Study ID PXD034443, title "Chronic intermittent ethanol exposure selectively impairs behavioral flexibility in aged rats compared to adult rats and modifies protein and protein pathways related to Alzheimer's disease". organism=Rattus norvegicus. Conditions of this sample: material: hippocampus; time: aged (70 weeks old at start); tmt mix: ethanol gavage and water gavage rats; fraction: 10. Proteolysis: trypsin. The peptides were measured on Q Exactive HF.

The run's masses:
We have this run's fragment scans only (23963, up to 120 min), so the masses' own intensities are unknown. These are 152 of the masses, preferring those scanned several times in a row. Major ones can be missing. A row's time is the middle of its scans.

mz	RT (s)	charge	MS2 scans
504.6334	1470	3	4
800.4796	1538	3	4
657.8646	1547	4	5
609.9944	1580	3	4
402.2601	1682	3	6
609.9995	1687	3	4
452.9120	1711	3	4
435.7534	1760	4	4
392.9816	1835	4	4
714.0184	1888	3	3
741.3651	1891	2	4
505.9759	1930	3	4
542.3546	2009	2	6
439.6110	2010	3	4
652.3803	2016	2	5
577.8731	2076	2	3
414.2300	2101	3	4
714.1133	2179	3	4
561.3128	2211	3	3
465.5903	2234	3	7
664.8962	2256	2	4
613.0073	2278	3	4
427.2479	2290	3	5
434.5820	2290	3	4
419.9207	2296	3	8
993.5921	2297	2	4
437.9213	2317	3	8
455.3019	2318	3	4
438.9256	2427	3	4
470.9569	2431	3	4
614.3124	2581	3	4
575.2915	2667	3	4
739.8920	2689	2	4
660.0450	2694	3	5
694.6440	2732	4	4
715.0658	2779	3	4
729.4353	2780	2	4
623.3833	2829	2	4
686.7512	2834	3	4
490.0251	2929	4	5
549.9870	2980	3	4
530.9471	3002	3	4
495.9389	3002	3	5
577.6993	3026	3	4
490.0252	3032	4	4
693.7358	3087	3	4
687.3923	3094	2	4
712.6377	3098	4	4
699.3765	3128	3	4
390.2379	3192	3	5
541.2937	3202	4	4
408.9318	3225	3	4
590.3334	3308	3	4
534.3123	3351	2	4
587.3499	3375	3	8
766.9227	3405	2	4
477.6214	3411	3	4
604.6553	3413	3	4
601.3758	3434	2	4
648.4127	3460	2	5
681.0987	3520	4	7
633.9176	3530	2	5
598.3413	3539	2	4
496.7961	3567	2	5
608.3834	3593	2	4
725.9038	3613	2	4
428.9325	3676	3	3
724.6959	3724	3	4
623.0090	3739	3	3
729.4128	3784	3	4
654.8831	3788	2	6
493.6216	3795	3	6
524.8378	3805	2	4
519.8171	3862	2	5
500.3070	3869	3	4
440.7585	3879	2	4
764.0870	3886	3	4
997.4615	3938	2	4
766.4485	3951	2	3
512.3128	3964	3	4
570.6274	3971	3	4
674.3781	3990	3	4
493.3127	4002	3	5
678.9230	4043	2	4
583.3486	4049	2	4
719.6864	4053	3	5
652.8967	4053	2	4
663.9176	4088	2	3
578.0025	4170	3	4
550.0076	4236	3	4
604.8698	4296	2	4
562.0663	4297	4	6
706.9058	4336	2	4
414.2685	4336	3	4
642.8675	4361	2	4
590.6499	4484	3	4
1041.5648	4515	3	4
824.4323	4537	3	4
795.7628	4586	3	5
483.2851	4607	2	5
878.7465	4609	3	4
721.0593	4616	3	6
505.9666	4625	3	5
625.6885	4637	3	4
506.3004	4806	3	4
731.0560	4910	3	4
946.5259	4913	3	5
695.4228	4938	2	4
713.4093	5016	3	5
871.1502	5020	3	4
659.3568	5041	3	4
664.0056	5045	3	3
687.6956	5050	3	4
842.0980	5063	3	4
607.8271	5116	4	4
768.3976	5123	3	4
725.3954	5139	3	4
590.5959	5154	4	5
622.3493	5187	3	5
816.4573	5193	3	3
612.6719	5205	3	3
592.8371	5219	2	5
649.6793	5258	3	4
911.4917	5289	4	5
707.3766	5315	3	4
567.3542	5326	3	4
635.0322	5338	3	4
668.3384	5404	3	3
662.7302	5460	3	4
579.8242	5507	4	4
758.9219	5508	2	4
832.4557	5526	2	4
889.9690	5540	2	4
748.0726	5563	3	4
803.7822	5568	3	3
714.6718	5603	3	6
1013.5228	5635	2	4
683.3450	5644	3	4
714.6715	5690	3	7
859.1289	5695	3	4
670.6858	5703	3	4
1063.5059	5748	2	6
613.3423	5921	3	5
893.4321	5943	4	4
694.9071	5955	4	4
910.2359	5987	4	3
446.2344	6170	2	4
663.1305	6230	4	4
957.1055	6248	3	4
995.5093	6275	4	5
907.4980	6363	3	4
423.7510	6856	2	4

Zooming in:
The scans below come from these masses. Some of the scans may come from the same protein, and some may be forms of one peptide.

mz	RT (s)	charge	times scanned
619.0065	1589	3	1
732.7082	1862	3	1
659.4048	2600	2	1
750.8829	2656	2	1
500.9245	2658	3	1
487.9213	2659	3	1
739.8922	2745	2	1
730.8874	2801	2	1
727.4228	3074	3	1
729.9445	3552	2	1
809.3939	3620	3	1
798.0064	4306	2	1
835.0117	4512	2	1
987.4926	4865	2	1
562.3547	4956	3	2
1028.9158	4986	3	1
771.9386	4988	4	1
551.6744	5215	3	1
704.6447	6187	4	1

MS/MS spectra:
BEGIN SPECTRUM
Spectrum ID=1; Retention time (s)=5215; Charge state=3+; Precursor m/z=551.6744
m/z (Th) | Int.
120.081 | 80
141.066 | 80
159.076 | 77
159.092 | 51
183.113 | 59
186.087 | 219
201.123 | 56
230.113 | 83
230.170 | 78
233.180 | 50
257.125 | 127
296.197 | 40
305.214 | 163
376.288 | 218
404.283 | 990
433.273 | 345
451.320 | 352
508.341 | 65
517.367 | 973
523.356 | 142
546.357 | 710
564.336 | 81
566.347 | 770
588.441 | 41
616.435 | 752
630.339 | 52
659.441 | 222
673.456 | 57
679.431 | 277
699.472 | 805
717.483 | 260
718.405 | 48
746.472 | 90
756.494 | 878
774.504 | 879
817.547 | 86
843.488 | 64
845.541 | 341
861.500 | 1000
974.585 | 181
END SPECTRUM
Peptide: [+304.2071]-QLLSDLIDK[+304.2071] - confident
Fragment ions: b5 861.500, y4-18 774.504, y2 566.347, b2 546.357, y1 451.320, b1 433.273, y3 679.431, b3 659.441, b6 974.585, tag ion 305.214, b4 746.472, b5-18 843.488, int LS-18 183.113, int LS 201.123

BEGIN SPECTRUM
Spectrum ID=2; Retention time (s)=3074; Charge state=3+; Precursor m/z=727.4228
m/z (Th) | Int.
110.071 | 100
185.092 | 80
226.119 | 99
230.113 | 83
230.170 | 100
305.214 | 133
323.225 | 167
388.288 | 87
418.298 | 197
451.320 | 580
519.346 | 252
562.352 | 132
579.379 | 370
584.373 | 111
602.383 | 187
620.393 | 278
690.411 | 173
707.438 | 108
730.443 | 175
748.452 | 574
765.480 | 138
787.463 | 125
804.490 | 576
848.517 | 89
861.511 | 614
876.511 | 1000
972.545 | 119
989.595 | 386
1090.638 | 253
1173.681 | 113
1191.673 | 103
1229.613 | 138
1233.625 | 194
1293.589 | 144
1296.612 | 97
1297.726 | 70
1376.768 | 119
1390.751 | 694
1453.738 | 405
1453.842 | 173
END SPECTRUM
Peptide: [+304.2071]-LTTQQITTQGPQQK[+304.2071] - confident
Fragment ions: b5 876.511, y5 861.511, y1 451.320, y4 804.490, b4 748.452, b6 989.595, y2 579.379, b3 620.393, b7 1090.638, b2 519.346, b1 418.298, b3-18 602.383, b4-18 730.443, y3-17 690.411, tag ion 305.214, y2-17 562.352, y4-17 787.463, y6-17 972.545, b10 1376.768, b8-18 1173.681, y3 707.438, int PQ 226.119, a5 848.517, int TQ 230.113

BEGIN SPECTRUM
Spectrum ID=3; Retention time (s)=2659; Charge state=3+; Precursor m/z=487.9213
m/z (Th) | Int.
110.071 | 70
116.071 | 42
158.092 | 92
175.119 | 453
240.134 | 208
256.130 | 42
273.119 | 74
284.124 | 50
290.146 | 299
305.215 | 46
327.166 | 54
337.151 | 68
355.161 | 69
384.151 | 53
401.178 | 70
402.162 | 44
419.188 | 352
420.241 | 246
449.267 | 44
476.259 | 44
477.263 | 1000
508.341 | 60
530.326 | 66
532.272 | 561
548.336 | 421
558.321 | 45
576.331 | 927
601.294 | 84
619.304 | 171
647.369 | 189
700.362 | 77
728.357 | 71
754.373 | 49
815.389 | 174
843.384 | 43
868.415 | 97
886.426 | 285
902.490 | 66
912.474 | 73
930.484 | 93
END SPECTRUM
Peptide: [+304.2071]-DGVAN[-17.0265]VSIEDR - leaning
Fragment ions: b2 477.263, b3 576.331, y4 532.272, y1 175.119, a3 548.336, y3 419.188, y2 290.146, y8 886.426, b1 420.241, b4 647.369, y7 815.389, y5 619.304, y8-18 868.415, b7 930.484, y1-17 158.092, y5-18 601.294, y6-18 700.362, y2-17 273.119, b7-18 912.474, y3-18 401.178, int AN[-17.0265]VS 355.161, a7 902.490, int N[-17.0265]VS 284.124, tag ion 305.215, b3-18 558.321, a2 449.267, y3-17 402.162

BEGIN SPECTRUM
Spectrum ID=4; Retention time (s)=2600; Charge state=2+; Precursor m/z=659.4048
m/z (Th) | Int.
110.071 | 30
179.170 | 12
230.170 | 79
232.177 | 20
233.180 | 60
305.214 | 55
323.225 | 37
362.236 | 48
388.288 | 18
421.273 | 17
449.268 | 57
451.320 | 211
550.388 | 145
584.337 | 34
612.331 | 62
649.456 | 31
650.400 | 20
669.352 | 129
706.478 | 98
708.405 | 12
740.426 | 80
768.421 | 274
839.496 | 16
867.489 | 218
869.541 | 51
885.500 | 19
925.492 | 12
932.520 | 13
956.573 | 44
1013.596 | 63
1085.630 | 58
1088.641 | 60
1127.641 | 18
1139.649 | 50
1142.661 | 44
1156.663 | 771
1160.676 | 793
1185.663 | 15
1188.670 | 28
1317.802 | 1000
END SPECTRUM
Peptide: [+304.2071]-GSYGVVK[+304.2071] - confident
Fragment ions: p 1317.802, b5 768.421, b6 867.489, y1 451.320, y2 550.388, b4 669.352, y4 706.478, a5 740.426, b3 612.331, b2 449.268, tag ion 305.214, y5 869.541, b1 362.236, y6 956.573, a3 584.337, y3 649.456, p-18(2+) 650.400, a2 421.273, a6 839.496

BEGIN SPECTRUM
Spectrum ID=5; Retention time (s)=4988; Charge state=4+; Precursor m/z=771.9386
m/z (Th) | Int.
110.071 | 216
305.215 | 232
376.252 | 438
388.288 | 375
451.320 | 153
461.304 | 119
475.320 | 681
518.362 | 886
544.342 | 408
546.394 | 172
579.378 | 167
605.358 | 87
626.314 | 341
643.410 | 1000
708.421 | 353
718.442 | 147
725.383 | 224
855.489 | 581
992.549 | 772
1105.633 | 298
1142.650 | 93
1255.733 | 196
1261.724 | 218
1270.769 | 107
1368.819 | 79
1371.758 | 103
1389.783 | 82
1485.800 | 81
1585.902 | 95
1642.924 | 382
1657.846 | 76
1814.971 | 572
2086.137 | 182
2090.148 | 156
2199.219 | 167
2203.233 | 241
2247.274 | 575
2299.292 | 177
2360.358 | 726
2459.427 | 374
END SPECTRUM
Peptide: [+304.2071]-AVC[+47.9847]VLK[+304.2071]GDGPVQGVIHFEQK[+304.2071] - fairly confident
Fragment ions: y5 992.549, y16 2360.358, b2 475.320, y4 855.489, y15 2247.274, y14 1814.971, b1 376.252, y12 1642.924, y17 2459.427, y3 708.421, b3 626.314, y6 1105.633, tag ion 305.215, b4 725.383, y8 1261.724, imm H 110.071, int LK[+304.2071] 546.394, y2 579.378, y1 451.320, int LK[+304.2071]GD 718.442, b6 1270.769, y9-18 1371.758, y11 1585.902, int K[+304.2071]GD 605.358, y9 1389.783

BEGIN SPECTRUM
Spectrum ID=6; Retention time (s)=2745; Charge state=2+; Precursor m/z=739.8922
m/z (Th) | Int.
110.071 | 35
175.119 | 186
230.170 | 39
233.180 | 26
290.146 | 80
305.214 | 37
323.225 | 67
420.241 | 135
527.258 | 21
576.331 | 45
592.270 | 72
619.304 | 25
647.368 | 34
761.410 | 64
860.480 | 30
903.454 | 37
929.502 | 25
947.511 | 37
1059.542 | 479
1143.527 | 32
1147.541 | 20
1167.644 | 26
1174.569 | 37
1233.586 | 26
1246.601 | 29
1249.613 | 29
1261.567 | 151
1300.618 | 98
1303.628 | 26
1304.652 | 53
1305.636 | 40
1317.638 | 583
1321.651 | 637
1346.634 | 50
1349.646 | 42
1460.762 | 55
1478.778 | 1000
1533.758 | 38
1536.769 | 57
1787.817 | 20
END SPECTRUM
Peptide: [+304.2071]-DGVANVSIEDR - confident
Fragment ions: p 1478.778, y10 1059.542, y1 175.119, b1 420.241, y2 290.146, b5 761.410, b3 576.331, b7 947.511, y8 903.454, tag ion 305.214, b4 647.368, b6 860.480, y5 619.304, b7-18 929.502

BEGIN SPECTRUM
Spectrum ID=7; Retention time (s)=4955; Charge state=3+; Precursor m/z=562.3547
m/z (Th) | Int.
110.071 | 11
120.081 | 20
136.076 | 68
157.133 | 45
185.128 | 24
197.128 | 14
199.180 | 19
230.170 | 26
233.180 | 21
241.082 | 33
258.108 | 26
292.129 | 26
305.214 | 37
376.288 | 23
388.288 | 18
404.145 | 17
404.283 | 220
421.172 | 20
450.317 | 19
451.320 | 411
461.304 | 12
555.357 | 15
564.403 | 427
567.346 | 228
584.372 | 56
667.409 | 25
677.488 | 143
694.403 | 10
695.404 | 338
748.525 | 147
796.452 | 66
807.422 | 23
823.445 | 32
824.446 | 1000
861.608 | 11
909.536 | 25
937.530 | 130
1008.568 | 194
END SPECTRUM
Peptide: [+304.2071]-VYQEIAILK[+304.2071] - confident
Fragment ions: b4 824.446, y2 564.403, y1 451.320, b3 695.404, b2 567.346, b1 404.283, b6 1008.568, y4 748.525, y3 677.488, b5 937.530, imm Y 136.076, a4 796.452, int IA-28 157.133, tag ion 305.214, int QE 258.108, int YQ 292.129, a5 909.536, a3 667.409, int IA 185.128, a1 376.288, b4-17 807.422, int YQE 421.172, y5 861.608

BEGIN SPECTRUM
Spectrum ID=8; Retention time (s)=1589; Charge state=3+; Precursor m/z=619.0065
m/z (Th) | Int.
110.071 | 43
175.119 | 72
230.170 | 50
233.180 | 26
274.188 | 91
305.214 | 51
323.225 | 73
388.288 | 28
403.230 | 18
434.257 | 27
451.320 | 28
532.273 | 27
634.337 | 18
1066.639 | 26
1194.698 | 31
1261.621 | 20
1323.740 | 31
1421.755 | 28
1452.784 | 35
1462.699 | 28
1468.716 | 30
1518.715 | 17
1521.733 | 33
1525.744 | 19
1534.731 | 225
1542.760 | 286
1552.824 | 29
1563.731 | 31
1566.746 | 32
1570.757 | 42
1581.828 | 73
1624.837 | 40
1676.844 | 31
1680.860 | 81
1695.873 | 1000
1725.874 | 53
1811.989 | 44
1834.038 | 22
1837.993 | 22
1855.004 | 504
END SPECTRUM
Peptide: [+304.2071]-EAEK[+304.2071]QEEEVR - confident
Fragment ions: p 1855.004, y2 274.188, b8 1581.828, y1 175.119, tag ion 305.214, b7 1452.784, b6 1323.740, b5 1194.698, y9 1421.755, b1 434.257, y4 532.273, b4 1066.639, y3 403.230, b3 634.337

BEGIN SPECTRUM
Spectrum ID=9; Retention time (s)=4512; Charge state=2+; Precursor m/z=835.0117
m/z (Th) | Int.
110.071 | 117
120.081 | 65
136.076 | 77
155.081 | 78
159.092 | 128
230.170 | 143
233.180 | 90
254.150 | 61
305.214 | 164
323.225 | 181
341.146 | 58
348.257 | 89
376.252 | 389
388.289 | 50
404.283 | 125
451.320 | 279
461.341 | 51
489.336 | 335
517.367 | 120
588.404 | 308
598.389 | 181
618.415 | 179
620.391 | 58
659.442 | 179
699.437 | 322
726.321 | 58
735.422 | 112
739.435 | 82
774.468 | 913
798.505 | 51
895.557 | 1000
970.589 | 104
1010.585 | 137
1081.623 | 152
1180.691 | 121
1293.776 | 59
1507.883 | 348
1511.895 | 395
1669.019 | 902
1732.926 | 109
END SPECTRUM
Peptide: [+304.2071]-AIVADPVTFK[+304.2071] - confident
Fragment ions: y5 895.557, b5 774.468, p 1669.019, b1 376.252, b2 489.336, y3 699.437, b3 588.404, y1 451.320, y2 598.389, b4 659.442, tag ion 305.214, y7 1081.623, y6 1010.585, y8 1180.691, b7 970.589, a1 348.257, imm F 120.081, y9 1293.776, a2 461.341, y4 798.505

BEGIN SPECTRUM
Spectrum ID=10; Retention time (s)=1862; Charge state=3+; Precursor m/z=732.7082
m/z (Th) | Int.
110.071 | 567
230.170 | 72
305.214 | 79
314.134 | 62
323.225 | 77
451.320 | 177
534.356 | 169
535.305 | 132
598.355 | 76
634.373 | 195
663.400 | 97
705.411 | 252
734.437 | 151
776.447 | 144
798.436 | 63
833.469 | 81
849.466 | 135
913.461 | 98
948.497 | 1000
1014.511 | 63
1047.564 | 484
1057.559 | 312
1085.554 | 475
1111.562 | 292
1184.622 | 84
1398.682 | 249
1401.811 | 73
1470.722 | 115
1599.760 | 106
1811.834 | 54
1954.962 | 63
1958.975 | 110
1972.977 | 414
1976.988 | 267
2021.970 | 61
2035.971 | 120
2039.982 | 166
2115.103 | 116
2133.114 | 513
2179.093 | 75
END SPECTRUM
Peptide: [+304.2071]-TEVAAGDHPTDAEM[+15.9949]K[+304.2071] - confident
Fragment ions: b7 948.497, imm H 110.071, y7-64 1047.564, b8 1085.554, a8 1057.559, y7 1111.562, b4 705.411, b11 1398.682, b3 634.373, y1 451.320, y2-64 534.356, y4-64 734.437, b5 776.447, y5-64 849.466, b2 535.305, y5 913.461, y3-64 663.400, y8-64 1184.622, b6 833.469, tag ion 305.214, y2 598.355, y6 1014.511, y4 798.436, int PTD 314.134

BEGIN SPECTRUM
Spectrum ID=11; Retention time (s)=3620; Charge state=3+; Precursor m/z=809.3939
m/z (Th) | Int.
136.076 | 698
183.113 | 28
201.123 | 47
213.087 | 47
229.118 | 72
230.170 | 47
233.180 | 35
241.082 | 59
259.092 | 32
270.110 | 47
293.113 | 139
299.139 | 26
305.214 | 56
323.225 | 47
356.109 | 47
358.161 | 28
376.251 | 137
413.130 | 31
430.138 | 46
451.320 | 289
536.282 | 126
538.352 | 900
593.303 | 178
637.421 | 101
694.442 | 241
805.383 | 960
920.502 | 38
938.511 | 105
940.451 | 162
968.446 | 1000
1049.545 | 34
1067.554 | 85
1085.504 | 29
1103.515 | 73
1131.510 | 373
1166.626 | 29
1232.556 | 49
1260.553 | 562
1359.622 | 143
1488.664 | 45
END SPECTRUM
Peptide: [+304.2071]-AC[+57.0215]GPDYYEVEEDGVSK[+304.2071] - confident
Fragment ions: b6 968.446, b5 805.383, y2 538.352, imm Y 136.076, b8 1260.553, b7 1131.510, y1 451.320, y4 694.442, b3 593.303, a6 940.451, b9 1359.622, int YE 293.113, b1 376.251, b2 536.282, y6 938.511, y3 637.421, y7 1067.554, a7 1103.515, int EV 229.118, int EE-18 241.082, tag ion 305.214, a8 1232.556, int GPD 270.110, int PD 213.087, int EV-28 201.123, int C[+57.0215]GPD 430.138, b10 1488.664, y6-18 920.502, y7-18 1049.545, int EE 259.092, y8 1166.626, int EVE 358.161

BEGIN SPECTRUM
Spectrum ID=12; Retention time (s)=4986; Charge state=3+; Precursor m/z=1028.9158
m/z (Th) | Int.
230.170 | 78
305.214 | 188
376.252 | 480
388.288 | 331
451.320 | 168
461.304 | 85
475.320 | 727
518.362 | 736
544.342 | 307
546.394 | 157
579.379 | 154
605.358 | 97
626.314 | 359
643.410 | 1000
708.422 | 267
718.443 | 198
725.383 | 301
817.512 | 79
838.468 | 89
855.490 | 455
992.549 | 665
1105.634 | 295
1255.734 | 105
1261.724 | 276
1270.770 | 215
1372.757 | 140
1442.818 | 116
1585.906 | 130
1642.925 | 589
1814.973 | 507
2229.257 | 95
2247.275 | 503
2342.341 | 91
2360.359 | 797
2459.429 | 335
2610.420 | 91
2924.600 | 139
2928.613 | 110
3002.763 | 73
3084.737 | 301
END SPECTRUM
Same neutral mass as scan 5, at another charge and at about the same time. Recurring here: scan 5's y6, y8, y11, y12, y14, y15, y16 and y17.
Peptide: [+304.2071]-AVC[+47.9847]VLK[+304.2071]GDGPVQGVIHFEQK[+304.2071] - fairly confident
Fragment ions: y16 2360.359, b2 475.320, y5 992.549, y12 1642.925, y14 1814.973, y15 2247.275, b1 376.252, y4 855.490, b3 626.314, y17 2459.429, b4 725.383, p 3084.737, y6 1105.634, y8 1261.724, y3 708.422, b6 1270.770, int LK[+304.2071]GD 718.443, tag ion 305.214, y1 451.320, int LK[+304.2071] 546.394, y2 579.379, y9-17 1372.757, y11 1585.906, b8 1442.818, int K[+304.2071]GD 605.358, y15-18 2229.257, y16-18 2342.341, y18 2610.420, b5 838.468

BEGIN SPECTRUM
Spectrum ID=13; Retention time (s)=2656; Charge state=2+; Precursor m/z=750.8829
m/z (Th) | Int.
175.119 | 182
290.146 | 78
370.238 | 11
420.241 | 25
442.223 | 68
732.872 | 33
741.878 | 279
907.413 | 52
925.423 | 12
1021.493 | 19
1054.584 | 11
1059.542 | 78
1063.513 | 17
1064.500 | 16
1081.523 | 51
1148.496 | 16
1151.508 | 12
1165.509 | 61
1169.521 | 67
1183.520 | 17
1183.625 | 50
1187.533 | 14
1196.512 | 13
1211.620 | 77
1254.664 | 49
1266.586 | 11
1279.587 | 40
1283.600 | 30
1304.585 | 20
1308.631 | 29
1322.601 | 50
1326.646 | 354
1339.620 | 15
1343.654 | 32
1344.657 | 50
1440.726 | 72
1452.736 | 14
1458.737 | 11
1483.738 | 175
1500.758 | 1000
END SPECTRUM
Peptide: none found

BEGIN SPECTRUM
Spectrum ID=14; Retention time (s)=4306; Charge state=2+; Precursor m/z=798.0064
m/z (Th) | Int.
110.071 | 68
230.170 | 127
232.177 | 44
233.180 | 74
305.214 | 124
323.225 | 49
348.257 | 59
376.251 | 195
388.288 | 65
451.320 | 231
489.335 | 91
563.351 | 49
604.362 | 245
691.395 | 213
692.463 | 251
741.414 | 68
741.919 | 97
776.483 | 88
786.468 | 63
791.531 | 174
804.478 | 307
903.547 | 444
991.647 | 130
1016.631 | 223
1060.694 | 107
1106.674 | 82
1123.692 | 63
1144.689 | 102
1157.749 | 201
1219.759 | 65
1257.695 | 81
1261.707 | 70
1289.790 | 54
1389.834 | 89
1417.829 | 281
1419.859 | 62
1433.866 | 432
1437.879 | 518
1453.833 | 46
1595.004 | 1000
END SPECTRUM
Peptide: [+304.2071]-AIDSIVIQK[+304.2071] - confident
Fragment ions: p 1595.004, b6 903.547, b5 804.478, y3 692.463, b3 604.362, y1 451.320, b7 1016.631, b4 691.395, b1 376.251, y4 791.531, y6 991.647, tag ion 305.214, b8 1144.689, b2 489.335, a5 776.483, y7 1106.674, y8 1219.759, b5-18 786.468, a1 348.257

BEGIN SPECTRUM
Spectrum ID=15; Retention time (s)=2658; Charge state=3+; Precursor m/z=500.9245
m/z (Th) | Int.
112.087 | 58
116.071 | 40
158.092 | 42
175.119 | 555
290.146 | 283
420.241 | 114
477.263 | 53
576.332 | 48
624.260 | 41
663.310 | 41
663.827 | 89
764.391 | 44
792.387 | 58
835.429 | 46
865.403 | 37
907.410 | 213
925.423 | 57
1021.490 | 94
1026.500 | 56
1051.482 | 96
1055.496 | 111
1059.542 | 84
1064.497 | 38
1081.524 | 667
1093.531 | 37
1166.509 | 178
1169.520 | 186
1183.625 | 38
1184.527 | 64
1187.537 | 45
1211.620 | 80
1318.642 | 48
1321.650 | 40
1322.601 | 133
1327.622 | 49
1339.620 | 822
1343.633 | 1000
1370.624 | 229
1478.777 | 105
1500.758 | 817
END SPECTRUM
Compared with scan 6, the neutral mass is about 21.98 Da heavier. Shared peaks include that scan's b1, b3, y1 and y2. Moved by the same mass: that scan's y10 to 1081.524.
Peptide: [+304.2071]-DGVANVSIEDR with a sodium ion in place of a proton (+21.982 Da); the site is not settled - fairly confident
Fragment ions: p 1500.758, y10 1081.524, y1 175.119, y2 290.146, b1 420.241, b9 1211.620, imm R-17 112.087, b2 477.263, b3 576.332, y1-17 158.092, y5-17 624.260, y10-17 1064.497, a9 1183.625

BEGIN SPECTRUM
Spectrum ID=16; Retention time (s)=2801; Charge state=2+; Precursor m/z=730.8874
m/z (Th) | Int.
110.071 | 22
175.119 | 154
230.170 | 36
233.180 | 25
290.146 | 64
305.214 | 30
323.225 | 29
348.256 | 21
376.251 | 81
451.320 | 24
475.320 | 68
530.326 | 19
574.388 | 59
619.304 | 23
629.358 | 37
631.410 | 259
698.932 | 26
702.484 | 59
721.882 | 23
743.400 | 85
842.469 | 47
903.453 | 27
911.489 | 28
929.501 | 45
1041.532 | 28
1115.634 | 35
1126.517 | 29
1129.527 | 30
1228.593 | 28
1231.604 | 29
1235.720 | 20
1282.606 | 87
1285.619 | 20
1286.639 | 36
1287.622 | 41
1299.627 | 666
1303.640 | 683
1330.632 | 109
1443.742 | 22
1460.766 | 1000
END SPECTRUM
Peptide: unknown

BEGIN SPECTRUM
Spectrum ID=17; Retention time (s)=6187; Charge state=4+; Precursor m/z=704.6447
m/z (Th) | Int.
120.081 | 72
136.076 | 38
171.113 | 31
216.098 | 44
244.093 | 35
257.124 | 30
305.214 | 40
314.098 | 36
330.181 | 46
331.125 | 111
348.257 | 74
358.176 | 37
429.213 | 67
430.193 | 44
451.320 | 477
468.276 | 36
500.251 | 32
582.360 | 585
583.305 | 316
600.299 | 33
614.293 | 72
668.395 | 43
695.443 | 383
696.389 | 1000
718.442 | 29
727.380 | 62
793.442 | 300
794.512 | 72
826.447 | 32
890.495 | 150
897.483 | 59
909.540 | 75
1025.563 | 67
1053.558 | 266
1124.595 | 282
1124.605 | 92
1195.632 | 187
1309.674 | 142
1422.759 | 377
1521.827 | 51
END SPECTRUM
Peptide: [+304.2071]-YDLPPYAANIVAVSQDVLMK[+304.2071] - confident
Fragment ions: b3 696.389, y2 582.360, y1 451.320, y3 695.443, b10 1422.759, b2 583.305, b4 793.442, b7 1124.595, b6 1053.558, b8 1195.632, b5 890.495, b9 1309.674, int SQD 331.125, y5 909.540, y4 794.512, int PPYAAN 614.293, a6 1025.563, int PPYA 429.213, b11 1521.827, int SQ 216.098, int VSQD 430.193, a3 668.395, tag ion 305.214, imm Y 136.076, int PPY 358.176, b1 468.276, int QD 244.093, int PPYAA 500.251, int VA 171.113, int AAN 257.124

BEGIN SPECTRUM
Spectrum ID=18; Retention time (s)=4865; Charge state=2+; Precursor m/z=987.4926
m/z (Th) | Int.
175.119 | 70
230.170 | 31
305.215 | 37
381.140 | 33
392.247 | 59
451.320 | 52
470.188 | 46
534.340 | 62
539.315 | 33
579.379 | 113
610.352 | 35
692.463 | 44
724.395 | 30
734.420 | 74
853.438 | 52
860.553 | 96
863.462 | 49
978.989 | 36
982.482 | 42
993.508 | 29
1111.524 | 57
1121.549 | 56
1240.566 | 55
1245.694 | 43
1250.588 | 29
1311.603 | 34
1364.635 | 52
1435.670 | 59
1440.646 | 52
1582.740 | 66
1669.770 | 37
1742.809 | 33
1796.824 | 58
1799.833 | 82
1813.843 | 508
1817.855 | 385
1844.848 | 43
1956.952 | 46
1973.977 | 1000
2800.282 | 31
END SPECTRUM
Peptide: [+304.2071]-SFANEEEEAEVFLR - confident
Fragment ions: p 1973.977, y6 734.420, y1 175.119, y13 1582.740, y4 534.340, y12 1435.670, b1 392.247, b7 1111.524, y9 1121.549, b8 1240.566, b10 1440.646, y11 1364.635, b5 853.438, y7 863.462, b6 982.482, b12-17 1669.770, tag ion 305.215, p-17(2+) 978.989, b3 610.352, b9 1311.603, b2 539.315, b4 724.395, y10 1250.588

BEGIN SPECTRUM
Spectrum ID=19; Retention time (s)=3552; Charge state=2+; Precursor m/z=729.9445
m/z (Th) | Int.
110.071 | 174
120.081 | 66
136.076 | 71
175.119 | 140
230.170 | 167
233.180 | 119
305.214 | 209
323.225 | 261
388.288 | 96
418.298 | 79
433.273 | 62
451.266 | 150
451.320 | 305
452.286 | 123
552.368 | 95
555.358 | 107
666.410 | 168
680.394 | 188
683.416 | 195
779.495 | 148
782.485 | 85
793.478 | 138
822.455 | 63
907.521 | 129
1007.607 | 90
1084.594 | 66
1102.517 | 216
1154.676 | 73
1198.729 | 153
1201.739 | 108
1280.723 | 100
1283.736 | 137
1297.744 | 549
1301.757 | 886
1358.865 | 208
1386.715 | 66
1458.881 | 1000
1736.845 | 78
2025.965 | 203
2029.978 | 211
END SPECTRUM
Peptide: [+304.2071]-FIIDNTK[+304.2071] - tentative; or [+304.2071]-FIDINTK[+304.2071] - doubtful
Fragment ions, assuming the first: p 1458.881, y1 451.320, tag ion 305.214, y3 666.410, b4 793.478, b5 907.521, b1 452.286, y2 552.368, y6 1007.607, imm F 120.081

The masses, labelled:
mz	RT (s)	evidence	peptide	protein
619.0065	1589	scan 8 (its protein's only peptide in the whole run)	[+304.2071]-EAEK[+304.2071]QEEEVR	Cracd (rests on one peptide)
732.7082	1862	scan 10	[+304.2071]-TEVAAGDHPTDAEM[+15.9949]K[+304.2071]	Fkbp4
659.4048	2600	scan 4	[+304.2071]-GSYGVVK[+304.2071]	Camkk2
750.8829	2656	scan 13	not assigned	-
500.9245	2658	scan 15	[+304.2071]-DGVANVSIEDR + a sodium ion in place of a proton (+21.982 Da) (site open)	Sod1
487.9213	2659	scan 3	[+304.2071]-DGVAN[-17.0265]VSIEDR (uncertain)	Sod1, if the peptide is right
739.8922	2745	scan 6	[+304.2071]-DGVANVSIEDR	Sod1
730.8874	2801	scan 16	not assigned	-
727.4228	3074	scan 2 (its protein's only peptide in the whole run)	[+304.2071]-LTTQQITTQGPQQK[+304.2071]	Ep400 (rests on one peptide)
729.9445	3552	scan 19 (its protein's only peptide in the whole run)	[+304.2071]-FIIDNTK[+304.2071] (uncertain)	Plaa, if the peptide is right (rests on one peptide)
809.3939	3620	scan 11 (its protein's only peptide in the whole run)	[+304.2071]-AC[+57.0215]GPDYYEVEEDGVSK[+304.2071]	Egfr (rests on one peptide)
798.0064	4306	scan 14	[+304.2071]-AIDSIVIQK[+304.2071]	Abcb9
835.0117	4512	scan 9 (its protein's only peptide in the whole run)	[+304.2071]-AIVADPVTFK[+304.2071]	Nrxn2 (rests on one peptide)
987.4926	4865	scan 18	[+304.2071]-SFANEEEEAEVFLR	Abcb9
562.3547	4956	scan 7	[+304.2071]-VYQEIAILK[+304.2071]	Camkk2 (or a close relative)
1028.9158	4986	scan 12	[+304.2071]-AVC[+47.9847]VLK[+304.2071]GDGPVQGVIHFEQK[+304.2071]	Sod1
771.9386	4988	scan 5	[+304.2071]-AVC[+47.9847]VLK[+304.2071]GDGPVQGVIHFEQK[+304.2071]	Sod1
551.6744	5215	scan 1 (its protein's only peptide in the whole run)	[+304.2071]-QLLSDLIDK[+304.2071]	Plxna2 (rests on one peptide)
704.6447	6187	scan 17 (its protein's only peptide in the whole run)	[+304.2071]-YDLPPYAANIVAVSQDVLMK[+304.2071]	Ipo13 (rests on one peptide)

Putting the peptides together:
- Scans 4 and 7: 2 peptides of Calcium/calmodulin-dependent protein kinase kinase 2 (Camkk2, O88831). These scans cover residues 173-179 and 232-240 of its 587 residues. 1 of the peptides could also come from a close relative.
- Scans 5, 6, 12 and 15: 2 peptides of Superoxide dismutase [Cu-Zn] (Sod1, P07632). These scans cover residues 5-24 and 93-103 of its 154 residues. Scan 3 may belong here too.
- Scans 14 and 18: 2 peptides of ABC-type oligopeptide transporter ABCB9 (Abcb9, Q9QYJ4). These scans cover residues 208-216 and 376-389 of its 762 residues.